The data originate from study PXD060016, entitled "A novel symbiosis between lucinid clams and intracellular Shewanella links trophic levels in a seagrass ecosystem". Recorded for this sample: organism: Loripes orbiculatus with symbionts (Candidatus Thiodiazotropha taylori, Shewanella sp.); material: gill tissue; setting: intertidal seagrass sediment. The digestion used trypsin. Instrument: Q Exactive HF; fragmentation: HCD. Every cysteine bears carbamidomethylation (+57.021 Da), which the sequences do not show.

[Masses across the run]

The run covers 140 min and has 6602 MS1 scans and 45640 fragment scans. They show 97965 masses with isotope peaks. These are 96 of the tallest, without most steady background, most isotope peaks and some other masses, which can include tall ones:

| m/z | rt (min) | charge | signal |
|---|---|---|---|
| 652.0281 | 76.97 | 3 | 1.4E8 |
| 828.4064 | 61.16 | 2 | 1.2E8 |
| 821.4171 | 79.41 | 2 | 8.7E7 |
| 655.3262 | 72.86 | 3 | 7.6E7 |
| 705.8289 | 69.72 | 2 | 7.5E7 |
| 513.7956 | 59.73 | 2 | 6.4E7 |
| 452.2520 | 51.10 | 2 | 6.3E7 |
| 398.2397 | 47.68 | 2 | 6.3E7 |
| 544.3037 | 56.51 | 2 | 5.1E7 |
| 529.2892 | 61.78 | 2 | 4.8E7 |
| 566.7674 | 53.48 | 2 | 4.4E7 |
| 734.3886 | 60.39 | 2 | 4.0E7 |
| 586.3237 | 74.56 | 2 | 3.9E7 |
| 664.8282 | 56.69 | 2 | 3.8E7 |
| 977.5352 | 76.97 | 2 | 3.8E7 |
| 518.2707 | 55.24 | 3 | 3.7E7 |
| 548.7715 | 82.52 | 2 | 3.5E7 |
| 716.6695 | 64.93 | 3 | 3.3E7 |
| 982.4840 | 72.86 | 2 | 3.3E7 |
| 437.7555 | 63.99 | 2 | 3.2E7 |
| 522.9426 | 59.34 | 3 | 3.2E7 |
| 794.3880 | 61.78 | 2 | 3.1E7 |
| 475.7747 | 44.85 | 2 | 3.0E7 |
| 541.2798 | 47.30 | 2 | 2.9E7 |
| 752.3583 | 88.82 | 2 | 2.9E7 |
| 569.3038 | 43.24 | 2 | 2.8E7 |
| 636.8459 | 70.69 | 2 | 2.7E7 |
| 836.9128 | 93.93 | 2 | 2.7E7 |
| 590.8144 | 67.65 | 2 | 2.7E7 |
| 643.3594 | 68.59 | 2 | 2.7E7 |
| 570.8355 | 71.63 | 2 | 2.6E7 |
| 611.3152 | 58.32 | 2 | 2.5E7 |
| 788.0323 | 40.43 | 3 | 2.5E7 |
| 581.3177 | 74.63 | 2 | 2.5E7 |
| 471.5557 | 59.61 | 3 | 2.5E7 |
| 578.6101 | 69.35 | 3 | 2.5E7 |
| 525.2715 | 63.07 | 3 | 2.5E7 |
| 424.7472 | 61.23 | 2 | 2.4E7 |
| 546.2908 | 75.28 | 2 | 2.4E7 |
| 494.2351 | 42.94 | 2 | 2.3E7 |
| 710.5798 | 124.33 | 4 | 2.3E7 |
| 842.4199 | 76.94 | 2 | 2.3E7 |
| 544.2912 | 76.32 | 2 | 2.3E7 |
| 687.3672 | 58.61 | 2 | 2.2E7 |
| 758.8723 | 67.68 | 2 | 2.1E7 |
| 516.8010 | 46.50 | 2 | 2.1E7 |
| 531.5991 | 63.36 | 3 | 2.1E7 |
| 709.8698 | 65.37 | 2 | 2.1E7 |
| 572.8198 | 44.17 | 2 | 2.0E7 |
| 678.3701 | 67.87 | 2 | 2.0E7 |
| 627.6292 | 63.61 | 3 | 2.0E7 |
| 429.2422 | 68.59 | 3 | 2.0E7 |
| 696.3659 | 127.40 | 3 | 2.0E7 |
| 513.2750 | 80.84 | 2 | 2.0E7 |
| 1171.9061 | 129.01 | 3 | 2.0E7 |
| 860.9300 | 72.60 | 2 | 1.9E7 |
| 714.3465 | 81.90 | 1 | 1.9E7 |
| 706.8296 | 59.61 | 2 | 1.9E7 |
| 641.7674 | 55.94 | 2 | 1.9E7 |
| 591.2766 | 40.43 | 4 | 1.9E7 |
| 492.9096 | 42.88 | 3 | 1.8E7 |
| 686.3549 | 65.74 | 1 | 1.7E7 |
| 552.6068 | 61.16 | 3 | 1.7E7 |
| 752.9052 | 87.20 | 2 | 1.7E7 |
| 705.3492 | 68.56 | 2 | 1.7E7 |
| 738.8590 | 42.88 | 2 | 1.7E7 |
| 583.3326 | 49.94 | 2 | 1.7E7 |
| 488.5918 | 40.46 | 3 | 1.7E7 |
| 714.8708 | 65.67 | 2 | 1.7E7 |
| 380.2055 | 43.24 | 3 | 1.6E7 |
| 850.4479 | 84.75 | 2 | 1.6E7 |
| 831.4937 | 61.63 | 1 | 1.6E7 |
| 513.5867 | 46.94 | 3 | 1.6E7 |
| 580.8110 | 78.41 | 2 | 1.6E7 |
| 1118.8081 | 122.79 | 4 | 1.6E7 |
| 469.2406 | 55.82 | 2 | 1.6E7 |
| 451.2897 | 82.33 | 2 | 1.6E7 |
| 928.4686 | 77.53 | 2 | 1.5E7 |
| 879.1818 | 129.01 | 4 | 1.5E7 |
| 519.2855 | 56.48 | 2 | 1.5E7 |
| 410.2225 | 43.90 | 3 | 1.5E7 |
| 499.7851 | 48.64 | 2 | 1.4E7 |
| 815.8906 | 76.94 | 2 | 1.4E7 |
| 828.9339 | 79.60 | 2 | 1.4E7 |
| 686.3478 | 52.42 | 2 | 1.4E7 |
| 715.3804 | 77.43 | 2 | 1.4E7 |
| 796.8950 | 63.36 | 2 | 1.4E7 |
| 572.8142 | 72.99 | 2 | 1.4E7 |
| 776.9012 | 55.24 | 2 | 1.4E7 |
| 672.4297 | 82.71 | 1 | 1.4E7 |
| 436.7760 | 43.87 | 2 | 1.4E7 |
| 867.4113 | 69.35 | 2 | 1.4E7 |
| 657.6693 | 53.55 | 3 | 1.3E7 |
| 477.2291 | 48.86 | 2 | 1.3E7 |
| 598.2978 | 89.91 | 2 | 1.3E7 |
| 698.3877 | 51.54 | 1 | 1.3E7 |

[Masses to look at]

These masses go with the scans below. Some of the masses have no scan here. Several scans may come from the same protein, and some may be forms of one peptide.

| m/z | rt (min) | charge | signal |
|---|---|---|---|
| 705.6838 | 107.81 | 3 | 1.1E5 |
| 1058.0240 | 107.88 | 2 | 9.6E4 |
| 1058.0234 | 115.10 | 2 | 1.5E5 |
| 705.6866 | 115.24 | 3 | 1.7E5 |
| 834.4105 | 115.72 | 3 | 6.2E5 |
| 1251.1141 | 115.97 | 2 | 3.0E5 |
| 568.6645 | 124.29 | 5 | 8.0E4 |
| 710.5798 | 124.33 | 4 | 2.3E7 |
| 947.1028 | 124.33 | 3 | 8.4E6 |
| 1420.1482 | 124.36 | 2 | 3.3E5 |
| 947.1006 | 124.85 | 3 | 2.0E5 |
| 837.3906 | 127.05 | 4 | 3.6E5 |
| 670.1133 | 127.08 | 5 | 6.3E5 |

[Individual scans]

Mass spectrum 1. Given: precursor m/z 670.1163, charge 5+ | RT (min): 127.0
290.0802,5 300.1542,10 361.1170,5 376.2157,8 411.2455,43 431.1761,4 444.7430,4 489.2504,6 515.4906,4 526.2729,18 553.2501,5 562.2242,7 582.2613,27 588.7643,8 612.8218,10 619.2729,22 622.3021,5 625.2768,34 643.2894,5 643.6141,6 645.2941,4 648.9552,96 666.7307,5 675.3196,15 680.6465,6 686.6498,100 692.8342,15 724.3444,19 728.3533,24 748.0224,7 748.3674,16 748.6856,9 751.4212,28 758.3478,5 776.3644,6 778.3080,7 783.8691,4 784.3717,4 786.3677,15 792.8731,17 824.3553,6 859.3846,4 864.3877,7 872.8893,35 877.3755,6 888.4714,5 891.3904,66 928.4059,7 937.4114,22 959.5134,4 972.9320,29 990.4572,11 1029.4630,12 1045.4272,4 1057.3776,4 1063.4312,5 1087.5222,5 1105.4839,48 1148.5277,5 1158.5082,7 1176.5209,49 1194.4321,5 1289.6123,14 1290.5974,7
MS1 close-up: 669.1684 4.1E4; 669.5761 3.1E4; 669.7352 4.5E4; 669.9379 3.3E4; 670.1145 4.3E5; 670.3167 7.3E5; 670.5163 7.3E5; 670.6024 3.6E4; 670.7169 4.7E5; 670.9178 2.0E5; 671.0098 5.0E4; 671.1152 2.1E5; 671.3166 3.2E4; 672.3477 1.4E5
Peak annotations: y3 +HVR = 411.2455; y4 +N[+0.9840] = 526.2729; y6 +PK = 751.4212; y6(2+) = 376.2157; y7 +H = 888.4714; y7(2+) = 444.7430; y8 +A = 959.5134; y10(2+) +HQ = 612.8218; y11(2+) +C = 692.8342; y12(2+) +A = 728.3533; y13(2+) +E = 792.8731; y14(2+) +C = 872.8893; y14(3+) = 582.2613; y15(2+) +E = 937.4114; y15(3+) = 625.2768; y16(2+) +A = 972.9320; y16(3+) = 648.9552; y17(2+) +L = 1029.4630; y17(3+) = 686.6498; y18(3+) +I = 724.3444; y19(3+) +A = 748.0224; y20(3+) +D = 786.3677; b4 = 489.2504; b6 +GE = 675.3196; b7 +T = 776.3644; b8 +D = 891.3904; b9 +V = 990.4572; b10 +D = 1105.4839; b11 +A = 1176.5209; b12 +I = 1289.6123; y13-18(2+) = 783.8691; y15-18(2+) = 928.4059; b7-18 = 758.3478; b11-18 = 1158.5082; a7 = 748.3674; a11 = 1148.5277; internal EC = 290.0802; internal DAI = 300.1542; internal AEC = 361.1170; internal TDVD = 431.1761; y13-18(2+)+i = 784.3717
Best match: LPMFGETDVDAILAECEACHQAHPKN[+0.9840]HVR
Conf.: highly likely, 90%
Competing matches: PLMFGETDVDAILAECEACHQAHPKN[+0.9840]HVR [less likely, 10%]
From: Ribulose bisphosphate carboxylase small subunit (cbbS, A0A9E4N538, Candidatus Thiodiazotropha)

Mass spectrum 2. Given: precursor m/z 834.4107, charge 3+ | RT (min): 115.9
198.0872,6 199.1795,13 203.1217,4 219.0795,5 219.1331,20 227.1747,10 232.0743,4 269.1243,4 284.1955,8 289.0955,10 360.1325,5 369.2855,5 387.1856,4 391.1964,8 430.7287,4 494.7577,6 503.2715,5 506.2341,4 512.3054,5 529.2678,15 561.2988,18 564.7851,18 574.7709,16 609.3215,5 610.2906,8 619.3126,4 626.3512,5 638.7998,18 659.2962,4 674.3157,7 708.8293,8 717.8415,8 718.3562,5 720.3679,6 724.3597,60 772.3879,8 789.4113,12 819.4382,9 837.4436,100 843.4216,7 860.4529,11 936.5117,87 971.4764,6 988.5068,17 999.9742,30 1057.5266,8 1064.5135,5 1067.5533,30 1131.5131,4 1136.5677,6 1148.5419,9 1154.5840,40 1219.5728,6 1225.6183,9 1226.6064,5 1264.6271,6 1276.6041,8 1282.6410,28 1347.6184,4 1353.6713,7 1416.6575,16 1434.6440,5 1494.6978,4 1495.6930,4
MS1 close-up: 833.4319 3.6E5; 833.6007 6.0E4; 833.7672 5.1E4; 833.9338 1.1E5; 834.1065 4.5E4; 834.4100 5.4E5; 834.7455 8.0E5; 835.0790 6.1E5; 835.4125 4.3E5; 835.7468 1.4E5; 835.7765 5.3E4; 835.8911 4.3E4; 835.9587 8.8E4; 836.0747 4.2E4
Peak annotations: y2 +TV = 219.1331; y5 +RGE = 561.2988; y6 +Y = 724.3597; y7 +I = 837.4436; y8 +V = 936.5117; y9 +M = 1067.5533; y10 +S = 1154.5840; y11 +A = 1225.6183; y12 +G = 1282.6410; y13 +A = 1353.6713; b2 +LL = 227.1747; b3 +G = 284.1955; b5 +LD = 512.3054; b6 +N = 626.3512; b7 +Y = 789.4113; b8 +A = 860.4529; b9 +Q = 988.5068; b10 +C = 1148.5419; b11 +A = 1219.5728; b12 +G = 1276.6041; y4-18 = 387.1856; y7-18 = 819.4382; y10-18 = 1136.5677; y12-18 = 1264.6271; y14-18 = 1495.6930; b6-17 = 609.3215; b7-17 = 772.3879; b8-17 = 843.4216; b9-17 = 971.4764; b10-17 = 1131.5131; b14-18 = 1416.6575; a2 = 199.1795; internal SM = 219.0795; internal CA = 232.0743; internal QC = 289.0955; internal AQC = 360.1325; internal YRGE = 506.2341
Best match: LLGLDNYAQCAGASMVIYRGETV
Conf.: almost certain, 99%
Competing matches: none
From: Ribulose bisphosphate carboxylase small subunit (cbbS, A0A9E4N538, Candidatus Thiodiazotropha)

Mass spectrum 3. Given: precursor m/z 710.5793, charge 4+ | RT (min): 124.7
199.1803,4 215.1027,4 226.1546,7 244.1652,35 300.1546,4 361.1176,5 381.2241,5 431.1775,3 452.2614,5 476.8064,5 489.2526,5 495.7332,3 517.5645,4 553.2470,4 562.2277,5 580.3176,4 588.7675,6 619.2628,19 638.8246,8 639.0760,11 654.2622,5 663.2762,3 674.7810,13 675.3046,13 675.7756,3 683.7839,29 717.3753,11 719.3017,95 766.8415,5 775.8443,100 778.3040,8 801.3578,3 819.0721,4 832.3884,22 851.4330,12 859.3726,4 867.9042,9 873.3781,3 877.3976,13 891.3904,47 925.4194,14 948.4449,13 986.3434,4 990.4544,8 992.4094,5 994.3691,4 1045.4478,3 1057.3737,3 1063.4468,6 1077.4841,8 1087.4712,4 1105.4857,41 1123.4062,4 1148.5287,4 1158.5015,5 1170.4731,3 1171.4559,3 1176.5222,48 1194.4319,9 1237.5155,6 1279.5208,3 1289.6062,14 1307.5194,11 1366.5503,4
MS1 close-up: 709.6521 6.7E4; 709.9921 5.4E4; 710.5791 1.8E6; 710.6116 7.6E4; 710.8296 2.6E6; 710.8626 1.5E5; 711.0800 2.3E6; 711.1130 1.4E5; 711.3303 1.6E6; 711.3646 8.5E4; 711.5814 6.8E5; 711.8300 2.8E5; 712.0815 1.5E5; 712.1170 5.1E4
Compared with scan 1, the neutral mass is about 507.26 Da lighter. Shared peaks include that scan's b4, b8, b9, b10, b11 and b12. Shifted by that mass, divided by the ion's charge: scan 1's y6 to 244.1652 (y2 here), y7 to 381.2241 (y3 here), y8 to 452.2614 (y4 here), y14(2+) to 619.2628 (y10(2+) here), y15(2+) to 683.7839 (y11(2+) here).
Peak annotations: y2 +PK = 244.1652; y3 +H = 381.2241; y4 +A = 452.2614; y5 +Q = 580.3176; y6 +H = 717.3753; y8 +AC = 948.4449; y9 +E = 1077.4841; y10 +C = 1237.5155; y10(2+) = 619.2628; y11 +E = 1366.5503; y11(2+) = 683.7839; y12(2+) +A = 719.3017; y13(2+) +L = 775.8443; y13(3+) = 517.5645; y14(2+) +I = 832.3884; y15(2+) +A = 867.9042; y16(2+) +D = 925.4194; b4 = 489.2526; b8 = 891.3904; b9 +V = 990.4544; b10 +D = 1105.4857; b11 +A = 1176.5222; b12 +I = 1289.6062; y2-18 = 226.1546; y11-18(2+) = 674.7810; y13-18(2+) = 766.8415; b8-18 = 873.3781; b10-18 = 1087.4712; b11-18 = 1158.5015; a11 = 1148.5287; internal DV = 215.1027; internal DAI = 300.1546; internal AEC = 361.1176; internal TDVD = 431.1775; internal PMFGE = 562.2277; internal PMFGET = 663.2762
Best match: LPMFGETDVDAILAECEACHQAHPK
Conf.: highly likely, 85%
Competing matches: PLMFGETDVDAILAECEACHQAHPK [less likely, 15%]
From: Ribulose bisphosphate carboxylase small subunit (cbbS, A0A9E4N538, Candidatus Thiodiazotropha)

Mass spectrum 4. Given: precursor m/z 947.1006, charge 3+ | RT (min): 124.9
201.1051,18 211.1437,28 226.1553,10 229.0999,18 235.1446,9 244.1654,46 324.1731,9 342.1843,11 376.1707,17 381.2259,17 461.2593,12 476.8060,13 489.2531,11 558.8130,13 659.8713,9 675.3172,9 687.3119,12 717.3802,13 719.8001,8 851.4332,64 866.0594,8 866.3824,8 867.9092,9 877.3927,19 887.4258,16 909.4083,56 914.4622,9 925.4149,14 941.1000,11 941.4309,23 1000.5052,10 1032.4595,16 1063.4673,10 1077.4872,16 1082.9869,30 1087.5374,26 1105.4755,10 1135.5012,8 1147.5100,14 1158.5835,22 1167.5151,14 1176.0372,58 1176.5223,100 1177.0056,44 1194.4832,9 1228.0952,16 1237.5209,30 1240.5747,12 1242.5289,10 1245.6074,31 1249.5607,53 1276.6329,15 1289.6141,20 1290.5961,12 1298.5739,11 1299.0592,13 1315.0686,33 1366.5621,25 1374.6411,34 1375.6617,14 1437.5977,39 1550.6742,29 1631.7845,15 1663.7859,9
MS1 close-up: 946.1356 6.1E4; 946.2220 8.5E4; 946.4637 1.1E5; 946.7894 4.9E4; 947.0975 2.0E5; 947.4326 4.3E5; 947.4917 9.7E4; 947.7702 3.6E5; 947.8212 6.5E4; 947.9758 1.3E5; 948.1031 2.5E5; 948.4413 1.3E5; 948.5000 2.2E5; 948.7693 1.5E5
Same neutral mass as scan 3, in a different charge state and at about the same time. Recurring here: scan 3's y2, y3, y6, y9, y10, y11, y15(2+) and y16(2+).
Peak annotations: y2 +PK = 244.1654; y3 +H = 381.2259; y6 +HQA = 717.3802; y7 +C = 877.3927; y9 +EA = 1077.4872; y10 +C = 1237.5209; y11 +E = 1366.5621; y12 +A = 1437.5977; y13 +L = 1550.6742; y14 +I = 1663.7859; y15(2+) +A = 867.9092; y16(2+) +D = 925.4149; y18(2+) +DV = 1032.4595; y19(2+) +T = 1082.9869; y20(2+) +E = 1147.5100; y21(2+) +G = 1176.0372; y22(2+) +F = 1249.5607; y23(2+) +M = 1315.0686; y24(3+) +P = 909.4083; b2 +LP = 211.1437; b3 +M = 342.1843; b4 +F = 489.2531; b6 +GE = 675.3172; b10 = 1105.4755; b11 +A = 1176.5223; b12 +I = 1289.6141; b23(2+) = 1298.5739; y2-18 = 226.1553; y21-17(2+) = 1167.5151; y22-18(2+) = 1240.5747; b3-18 = 324.1731; a4 = 461.2593; prec-18(3+) = 941.1000; prec-17(3+) = 941.4309; internal PM-28 = 201.1051; internal PM = 229.0999; internal PMF = 376.1707
Best match: LPMFGETDVDAILAECEACHQAHPK
Conf.: almost certain, 99%
Competing matches: none
From: Ribulose bisphosphate carboxylase small subunit (cbbS, A0A9E4N538, Candidatus Thiodiazotropha)

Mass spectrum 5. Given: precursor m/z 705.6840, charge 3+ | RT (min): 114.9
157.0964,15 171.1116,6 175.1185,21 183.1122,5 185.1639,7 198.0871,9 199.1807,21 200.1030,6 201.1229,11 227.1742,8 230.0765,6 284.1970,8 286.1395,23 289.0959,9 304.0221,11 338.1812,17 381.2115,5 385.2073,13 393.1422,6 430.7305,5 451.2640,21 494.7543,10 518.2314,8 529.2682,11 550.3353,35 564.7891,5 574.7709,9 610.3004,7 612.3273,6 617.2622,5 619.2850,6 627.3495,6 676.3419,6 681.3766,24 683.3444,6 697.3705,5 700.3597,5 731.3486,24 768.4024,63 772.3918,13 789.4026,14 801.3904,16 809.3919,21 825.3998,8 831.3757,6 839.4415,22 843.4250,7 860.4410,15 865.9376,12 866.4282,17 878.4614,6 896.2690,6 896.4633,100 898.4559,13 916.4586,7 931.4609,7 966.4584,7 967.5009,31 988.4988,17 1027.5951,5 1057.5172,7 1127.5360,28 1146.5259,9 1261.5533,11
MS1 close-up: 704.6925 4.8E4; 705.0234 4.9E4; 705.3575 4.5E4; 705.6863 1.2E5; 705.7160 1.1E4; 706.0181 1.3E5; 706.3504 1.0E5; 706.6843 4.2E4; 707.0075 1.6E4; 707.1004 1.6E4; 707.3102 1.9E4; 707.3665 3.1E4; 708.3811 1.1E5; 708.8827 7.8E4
Against scan 2, the neutral mass is about 386.18 Da lighter. Recurring here: that scan's b2, b3, b7, b8 and b9. Shifted by that mass: scan 2's y5 to 175.1185 (y1 here), y6 to 338.1812 (y2 here), y7 to 451.2640 (y3 here), y8 to 550.3353 (y4 here), y9 to 681.3766 (y5 here).
Peak annotations: y1 +R = 175.1185; y2 +Y = 338.1812; y3 +I = 451.2640; y4 +V = 550.3353; y5 +M = 681.3766; y6 +S = 768.4024; y7 +A = 839.4415; y8 +G = 896.4633; y9 +A = 967.5009; y10 +C = 1127.5360; b2 +LL = 227.1742; b3 +G = 284.1970; b7 = 789.4026; b8 +A = 860.4410; b9 +Q = 988.4988; y8-18 = 878.4614; y11-18(2+) = 619.2850; b7-17 = 772.3918; b8-17 = 843.4250; a2 = 199.1807; internal LG = 171.1116; internal AQ = 200.1030; internal DN = 230.0765; internal GLD = 286.1395; internal QC = 289.0959; internal DNY = 393.1422
Best match: LLGLDNYAQCAGASMVIYR
Conf.: almost certain, 99%
Competing matches: none
From: Ribulose bisphosphate carboxylase small subunit (cbbS, A0A9E4N538, Candidatus Thiodiazotropha)

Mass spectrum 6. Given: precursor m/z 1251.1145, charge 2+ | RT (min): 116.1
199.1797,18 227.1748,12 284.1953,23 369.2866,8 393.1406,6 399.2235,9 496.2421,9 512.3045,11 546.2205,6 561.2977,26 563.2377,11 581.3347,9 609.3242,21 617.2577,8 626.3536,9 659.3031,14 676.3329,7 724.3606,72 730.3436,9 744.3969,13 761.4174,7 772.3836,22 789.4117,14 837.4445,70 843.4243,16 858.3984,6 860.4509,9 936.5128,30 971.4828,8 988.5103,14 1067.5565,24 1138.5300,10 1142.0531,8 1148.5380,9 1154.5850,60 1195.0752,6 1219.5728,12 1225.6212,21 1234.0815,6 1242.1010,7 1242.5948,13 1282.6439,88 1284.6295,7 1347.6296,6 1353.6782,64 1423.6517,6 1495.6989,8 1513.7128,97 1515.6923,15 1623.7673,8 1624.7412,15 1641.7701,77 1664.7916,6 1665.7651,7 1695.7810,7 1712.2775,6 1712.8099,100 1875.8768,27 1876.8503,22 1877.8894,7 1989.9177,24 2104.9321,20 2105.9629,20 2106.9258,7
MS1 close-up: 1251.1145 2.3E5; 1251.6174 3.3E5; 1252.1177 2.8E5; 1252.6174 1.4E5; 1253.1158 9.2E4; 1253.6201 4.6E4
The same neutral mass as scan 2, at another charge and at about the same time. The peaks in common include scan 2's y6, y7, y8, y9, y10, y11, y12 and y13.
Peak annotations: y5 = 561.2977; y6 +Y = 724.3606; y7 +I = 837.4445; y8 +V = 936.5128; y9 +M = 1067.5565; y10 +S = 1154.5850; y11 +A = 1225.6212; y12 +G = 1282.6439; y13 +A = 1353.6782; y14 +C = 1513.7128; y15 +Q = 1641.7701; y16 +A = 1712.8099; y17 +Y = 1875.8768; y18 +N = 1989.9177; y19 +D = 2104.9321; b2 +LL = 227.1748; b3 +G = 284.1953; b5 +LD = 512.3045; b6 +N = 626.3536; b7 +Y = 789.4117; b8 +A = 860.4509; b9 +Q = 988.5103; b10 +C = 1148.5380; b11 +A = 1219.5728; b13 +GA = 1347.6296; b16 +SMV = 1664.7916; b21(2+) = 1142.0531; y14-18 = 1495.6989; y15-18 = 1623.7673; y15-17 = 1624.7412; y16-17 = 1695.7810; b6-17 = 609.3242; b7-17 = 772.3836; b8-17 = 843.4243; b9-17 = 971.4828; a2 = 199.1797; a7 = 761.4174; prec-18(2+) = 1242.1010; prec-17(2+) = 1242.5948; internal DNY = 393.1406; internal LGLD = 399.2235
Best match: LLGLDNYAQCAGASMVIYRGETV
Conf.: almost certain, 99%
Competing matches: none
From: Ribulose bisphosphate carboxylase small subunit (cbbS, A0A9E4N538, Candidatus Thiodiazotropha)

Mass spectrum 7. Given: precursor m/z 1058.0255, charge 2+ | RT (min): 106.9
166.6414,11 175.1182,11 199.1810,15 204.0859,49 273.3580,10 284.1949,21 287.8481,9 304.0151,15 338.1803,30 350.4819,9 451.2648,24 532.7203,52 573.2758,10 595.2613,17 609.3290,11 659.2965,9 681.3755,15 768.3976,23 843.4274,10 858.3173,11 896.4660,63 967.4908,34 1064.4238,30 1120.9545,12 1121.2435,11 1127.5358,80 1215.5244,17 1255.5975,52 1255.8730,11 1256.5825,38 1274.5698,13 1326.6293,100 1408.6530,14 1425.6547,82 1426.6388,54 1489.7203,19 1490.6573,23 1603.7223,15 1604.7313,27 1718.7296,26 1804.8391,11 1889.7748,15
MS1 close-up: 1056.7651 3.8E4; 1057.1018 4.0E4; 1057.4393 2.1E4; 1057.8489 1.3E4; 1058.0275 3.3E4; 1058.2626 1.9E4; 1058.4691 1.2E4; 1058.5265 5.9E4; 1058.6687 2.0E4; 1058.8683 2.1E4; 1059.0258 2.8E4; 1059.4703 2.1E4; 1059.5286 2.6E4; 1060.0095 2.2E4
The same neutral mass as scan 5, in a different charge state, but 8 min earlier. Recurring here: that scan's y1, y2, y3, y5, y6, y8, y9 and y10.
Peak annotations: y1 +R = 175.1182; y2 +Y = 338.1803; y3 +I = 451.2648; y5 +MV = 681.3755; y6 +S = 768.3976; y8 +GA = 896.4660; y9 +A = 967.4908; y10 +C = 1127.5358; y11 +Q = 1255.5975; y12 +A = 1326.6293; y13 +Y = 1489.7203; y14 +N = 1603.7223; y15 +D = 1718.7296; b3 +LLG = 284.1949; b6-17 = 609.3290; b8-17 = 843.4274; a2 = 199.1810; y14+i = 1604.7313
Best match: LLGLDNYAQCAGASMVIYR
Conf.: almost certain, 99%
Competing matches: none
From: Ribulose bisphosphate carboxylase small subunit (cbbS, A0A9E4N538, Candidatus Thiodiazotropha)

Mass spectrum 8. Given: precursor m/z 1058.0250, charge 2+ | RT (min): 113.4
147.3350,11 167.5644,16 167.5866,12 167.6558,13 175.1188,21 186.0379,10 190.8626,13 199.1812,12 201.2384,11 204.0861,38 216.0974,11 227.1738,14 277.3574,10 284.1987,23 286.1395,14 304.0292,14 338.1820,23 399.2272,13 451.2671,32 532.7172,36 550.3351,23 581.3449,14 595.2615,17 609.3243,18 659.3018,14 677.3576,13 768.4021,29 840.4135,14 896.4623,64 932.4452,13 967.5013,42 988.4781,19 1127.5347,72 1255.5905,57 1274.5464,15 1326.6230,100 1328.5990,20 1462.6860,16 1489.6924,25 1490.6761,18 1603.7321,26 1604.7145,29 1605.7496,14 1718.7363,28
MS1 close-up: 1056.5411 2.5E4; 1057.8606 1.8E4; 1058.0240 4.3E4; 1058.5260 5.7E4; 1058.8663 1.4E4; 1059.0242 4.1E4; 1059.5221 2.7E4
The same precursor as scan 7, but 6 min later. Shared peaks include that scan's y8, y9, y10, y11, y12, y13, y14 and y15.
Peak annotations: y1 +R = 175.1188; y2 +Y = 338.1820; y3 +I = 451.2671; y4 +V = 550.3351; y6 +SM = 768.4021; y8 +GA = 896.4623; y9 +A = 967.5013; y10 +C = 1127.5347; y11 +Q = 1255.5905; y12 +A = 1326.6230; y13 +Y = 1489.6924; y14 +N = 1603.7321; y15 +D = 1718.7363; b2 +LL = 227.1738; b3 +G = 284.1987; b6-17 = 609.3243; a2 = 199.1812; internal GAS = 216.0974; internal GLD = 286.1395
Best match: LLGLDNYAQCAGASMVIYR
Conf.: almost certain, 99%
Competing matches: none
From: Ribulose bisphosphate carboxylase small subunit (cbbS, A0A9E4N538, Candidatus Thiodiazotropha)

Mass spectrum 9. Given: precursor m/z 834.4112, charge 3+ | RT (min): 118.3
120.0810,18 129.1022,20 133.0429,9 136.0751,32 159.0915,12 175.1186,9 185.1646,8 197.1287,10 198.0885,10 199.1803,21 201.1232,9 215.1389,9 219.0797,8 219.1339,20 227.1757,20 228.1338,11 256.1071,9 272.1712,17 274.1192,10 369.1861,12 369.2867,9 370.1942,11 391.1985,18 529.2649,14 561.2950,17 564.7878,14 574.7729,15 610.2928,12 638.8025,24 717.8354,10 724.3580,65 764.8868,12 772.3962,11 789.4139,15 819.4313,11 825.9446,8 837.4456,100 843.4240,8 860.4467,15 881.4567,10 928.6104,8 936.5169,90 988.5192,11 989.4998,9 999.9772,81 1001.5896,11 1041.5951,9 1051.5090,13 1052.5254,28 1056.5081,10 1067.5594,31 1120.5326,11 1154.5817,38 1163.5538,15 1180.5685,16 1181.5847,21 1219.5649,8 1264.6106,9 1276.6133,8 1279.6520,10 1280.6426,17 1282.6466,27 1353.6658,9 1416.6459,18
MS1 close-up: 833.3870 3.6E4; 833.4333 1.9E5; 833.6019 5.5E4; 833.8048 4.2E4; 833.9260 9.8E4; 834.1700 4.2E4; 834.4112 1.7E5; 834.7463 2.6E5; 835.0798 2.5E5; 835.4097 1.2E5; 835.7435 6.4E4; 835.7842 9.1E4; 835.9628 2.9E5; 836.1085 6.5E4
The same precursor as scan 2, but 2 min later. Recurring here: scan 2's y5, y6, y7, y8, y9, y10, y12 and y13.
Peak annotations: y2 +TV = 219.1339; y5 +RGE = 561.2950; y6 +Y = 724.3580; y7 +I = 837.4456; y8 +V = 936.5169; y9 +M = 1067.5594; y10 +S = 1154.5817; y12 +GA = 1282.6466; y13 +A = 1353.6658; b2 +LL = 227.1757; b7 = 789.4139; b8 +A = 860.4467; b9 +Q = 988.5192; b11 +CA = 1219.5649; b12 +G = 1276.6133; y2-18 = 201.1232; y7-18 = 819.4313; y12-18 = 1264.6106; b7-17 = 772.3962; b8-17 = 843.4240; b14-18 = 1416.6459; a2 = 199.1803; internal SM = 219.0797; imm(C(cam)) = 133.0429; imm(Y) = 136.0751
Best match: LLGLDNYAQCAGASMVIYRGETV
Conf.: almost certain, 99%
Competing matches: none
From: Ribulose bisphosphate carboxylase small subunit (cbbS, A0A9E4N538, Candidatus Thiodiazotropha)

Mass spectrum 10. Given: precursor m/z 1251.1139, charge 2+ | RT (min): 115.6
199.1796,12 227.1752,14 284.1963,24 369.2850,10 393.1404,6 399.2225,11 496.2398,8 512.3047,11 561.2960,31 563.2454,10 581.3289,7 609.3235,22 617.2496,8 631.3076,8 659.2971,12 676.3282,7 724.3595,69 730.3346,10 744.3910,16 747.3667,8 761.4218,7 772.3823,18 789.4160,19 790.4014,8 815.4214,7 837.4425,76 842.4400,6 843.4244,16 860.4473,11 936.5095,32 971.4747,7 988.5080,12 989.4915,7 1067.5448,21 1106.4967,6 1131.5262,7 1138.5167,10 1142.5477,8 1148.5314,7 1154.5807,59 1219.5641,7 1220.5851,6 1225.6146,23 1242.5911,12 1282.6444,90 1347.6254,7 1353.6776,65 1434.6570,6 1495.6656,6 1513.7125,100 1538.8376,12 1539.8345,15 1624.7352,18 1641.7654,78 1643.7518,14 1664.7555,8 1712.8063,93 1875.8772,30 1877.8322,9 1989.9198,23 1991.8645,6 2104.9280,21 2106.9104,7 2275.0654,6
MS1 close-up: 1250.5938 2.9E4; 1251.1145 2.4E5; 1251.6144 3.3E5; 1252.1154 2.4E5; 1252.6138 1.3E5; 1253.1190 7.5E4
Same precursor as scan 6 and at about the same time. Shared peaks include scan 6's y12, y13, y14, y15, y16, y17, y18 and y19.
Peak annotations: y5 = 561.2960; y6 +Y = 724.3595; y7 +I = 837.4425; y8 +V = 936.5095; y9 +M = 1067.5448; y10 +S = 1154.5807; y11 +A = 1225.6146; y12 +G = 1282.6444; y13 +A = 1353.6776; y14 +C = 1513.7125; y15 +Q = 1641.7654; y16 +A = 1712.8063; y17 +Y = 1875.8772; y18 +N = 1989.9198; y19 +D = 2104.9280; y21 +GL = 2275.0654; b2 +LL = 227.1752; b3 +G = 284.1963; b5 +LD = 512.3047; b7 +NY = 789.4160; b8 +A = 860.4473; b9 +Q = 988.5080; b10 +C = 1148.5314; b11 +A = 1219.5641; b13 +GA = 1347.6254; b14 +S = 1434.6570; b16 +MV = 1664.7555; y15-17 = 1624.7352; b6-17 = 609.3235; b7-17 = 772.3823; b8-18 = 842.4400; b8-17 = 843.4244; b9-17 = 971.4747; b10-17 = 1131.5262; a2 = 199.1796; prec-17(2+) = 1242.5911; internal DNY = 393.1404; internal LGLD = 399.2225
Best match: LLGLDNYAQCAGASMVIYRGETV
Conf.: almost certain, 99%
Competing matches: none
From: Ribulose bisphosphate carboxylase small subunit (cbbS, A0A9E4N538, Candidatus Thiodiazotropha)

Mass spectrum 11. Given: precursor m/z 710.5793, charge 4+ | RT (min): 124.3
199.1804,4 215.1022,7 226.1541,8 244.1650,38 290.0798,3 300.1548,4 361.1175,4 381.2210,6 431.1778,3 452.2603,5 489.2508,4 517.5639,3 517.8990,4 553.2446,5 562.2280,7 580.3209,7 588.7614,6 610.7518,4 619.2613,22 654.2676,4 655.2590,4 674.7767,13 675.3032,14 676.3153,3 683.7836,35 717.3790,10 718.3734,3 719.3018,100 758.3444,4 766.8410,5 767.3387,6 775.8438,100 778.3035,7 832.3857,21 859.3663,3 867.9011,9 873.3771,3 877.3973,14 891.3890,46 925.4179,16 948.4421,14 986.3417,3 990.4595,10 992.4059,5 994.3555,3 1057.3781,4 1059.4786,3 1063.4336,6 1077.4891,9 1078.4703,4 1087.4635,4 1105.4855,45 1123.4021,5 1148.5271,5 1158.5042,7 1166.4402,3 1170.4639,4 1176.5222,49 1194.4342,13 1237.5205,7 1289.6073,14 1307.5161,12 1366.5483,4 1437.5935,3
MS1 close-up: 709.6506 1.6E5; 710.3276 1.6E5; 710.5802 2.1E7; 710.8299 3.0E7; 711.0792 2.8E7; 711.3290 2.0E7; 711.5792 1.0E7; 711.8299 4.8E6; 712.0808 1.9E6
The same precursor as scan 3 and at about the same time. Recurring here: that scan's y11, y11(2+), y12(2+), y13(2+), y13(3+), y14(2+), y15(2+) and y16(2+).
Peak annotations: y2 +PK = 244.1650; y3 +H = 381.2210; y4 +A = 452.2603; y5 +Q = 580.3209; y6 +H = 717.3790; y7 +C = 877.3973; y8 +A = 948.4421; y9 +E = 1077.4891; y10 +C = 1237.5205; y10(2+) = 619.2613; y11 +E = 1366.5483; y11(2+) = 683.7836; y12 +A = 1437.5935; y12(2+) = 719.3018; y13(2+) +L = 775.8438; y13(3+) = 517.5639; y14(2+) +I = 832.3857; y15(2+) +A = 867.9011; y16(2+) +D = 925.4179; b4 = 489.2508; b8 = 891.3890; b9 +V = 990.4595; b10 +D = 1105.4855; b11 +A = 1176.5222; b12 +I = 1289.6073; y2-18 = 226.1541; y9-18 = 1059.4786; y10-17(2+) = 610.7518; y11-18(2+) = 674.7767; y13-18(2+) = 766.8410; y13-17(2+) = 767.3387; b7-18 = 758.3444; b8-18 = 873.3771; b10-18 = 1087.4635; b11-18 = 1158.5042; a11 = 1148.5271; internal DV = 215.1022; internal EC = 290.0798; internal DAI = 300.1548; internal AEC = 361.1175; internal TDVD = 431.1778; internal PMFGE = 562.2280; y13(3+)+i = 517.8990
Best match: LPMFGETDVDAILAECEACHQAHPK
Conf.: highly likely, 85%
Competing matches: PLMFGETDVDAILAECEACHQAHPK [less likely, 10%]
From: Ribulose bisphosphate carboxylase small subunit (cbbS, A0A9E4N538, Candidatus Thiodiazotropha)

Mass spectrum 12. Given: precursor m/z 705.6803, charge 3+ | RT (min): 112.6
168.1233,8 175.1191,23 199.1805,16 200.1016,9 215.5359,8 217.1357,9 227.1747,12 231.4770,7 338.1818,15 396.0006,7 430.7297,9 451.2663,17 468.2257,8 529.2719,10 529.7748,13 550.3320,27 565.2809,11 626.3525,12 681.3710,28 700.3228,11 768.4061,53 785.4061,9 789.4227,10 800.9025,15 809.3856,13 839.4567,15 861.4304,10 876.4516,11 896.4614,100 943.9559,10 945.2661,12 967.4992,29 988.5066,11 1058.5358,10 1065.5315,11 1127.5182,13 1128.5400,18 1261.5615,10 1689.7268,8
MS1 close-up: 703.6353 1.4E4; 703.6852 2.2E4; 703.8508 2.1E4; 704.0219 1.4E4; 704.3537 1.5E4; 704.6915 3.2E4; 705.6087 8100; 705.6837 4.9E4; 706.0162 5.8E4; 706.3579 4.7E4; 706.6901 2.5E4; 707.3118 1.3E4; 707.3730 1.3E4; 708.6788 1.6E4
Same precursor as scan 5, but 2 min earlier. Recurring here: scan 5's y3, y4, y5, y6, y7, y8, y9 and y10.
Peak annotations: y1 +R = 175.1191; y2 +Y = 338.1818; y3 +I = 451.2663; y4 +V = 550.3320; y5 +M = 681.3710; y6 +S = 768.4061; y7 +A = 839.4567; y8 +G = 896.4614; y9 +A = 967.4992; y10 +C = 1127.5182; b2 +LL = 227.1747; b6 = 626.3525; b7 +Y = 789.4227; b9 +AQ = 988.5066; a2 = 199.1805; internal AQ = 200.1016
Best match: LLGLDNYAQCAGASMVIYR
Conf.: highly likely, 90%
Competing matches: none
From: Ribulose bisphosphate carboxylase small subunit (cbbS, A0A9E4N538, Candidatus Thiodiazotropha)

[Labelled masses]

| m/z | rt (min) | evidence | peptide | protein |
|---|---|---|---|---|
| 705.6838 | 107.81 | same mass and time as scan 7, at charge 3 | LLGLDNYAQCAGASMVIYR | cbbS |
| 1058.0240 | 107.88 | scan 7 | LLGLDNYAQCAGASMVIYR | cbbS |
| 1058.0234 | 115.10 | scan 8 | LLGLDNYAQCAGASMVIYR | cbbS |
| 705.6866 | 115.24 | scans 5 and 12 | LLGLDNYAQCAGASMVIYR | cbbS |
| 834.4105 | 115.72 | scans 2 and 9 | LLGLDNYAQCAGASMVIYRGETV | cbbS |
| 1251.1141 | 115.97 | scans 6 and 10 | LLGLDNYAQCAGASMVIYRGETV | cbbS |
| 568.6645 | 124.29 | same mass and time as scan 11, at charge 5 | LPMFGETDVDAILAECEACHQAHPK | cbbS |
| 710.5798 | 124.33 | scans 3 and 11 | LPMFGETDVDAILAECEACHQAHPK | cbbS |
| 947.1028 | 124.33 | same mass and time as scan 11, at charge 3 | LPMFGETDVDAILAECEACHQAHPK | cbbS |
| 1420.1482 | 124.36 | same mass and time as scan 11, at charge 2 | LPMFGETDVDAILAECEACHQAHPK | cbbS |
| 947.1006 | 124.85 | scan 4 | LPMFGETDVDAILAECEACHQAHPK | cbbS |
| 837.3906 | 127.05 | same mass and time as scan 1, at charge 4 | LPMFGETDVDAILAECEACHQAHPKN[+0.9840]HVR | cbbS |
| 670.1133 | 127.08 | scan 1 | LPMFGETDVDAILAECEACHQAHPKN[+0.9840]HVR | cbbS |

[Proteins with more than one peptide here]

- Scans 1, 2, 3, 4, 5, 6, 7, 8, 9, 10, 11 and 12: 4 peptides of Ribulose bisphosphate carboxylase small subunit (cbbS, A0A9E4N538, Candidatus Thiodiazotropha). These scans cover residues 67-118 of its 118 residues.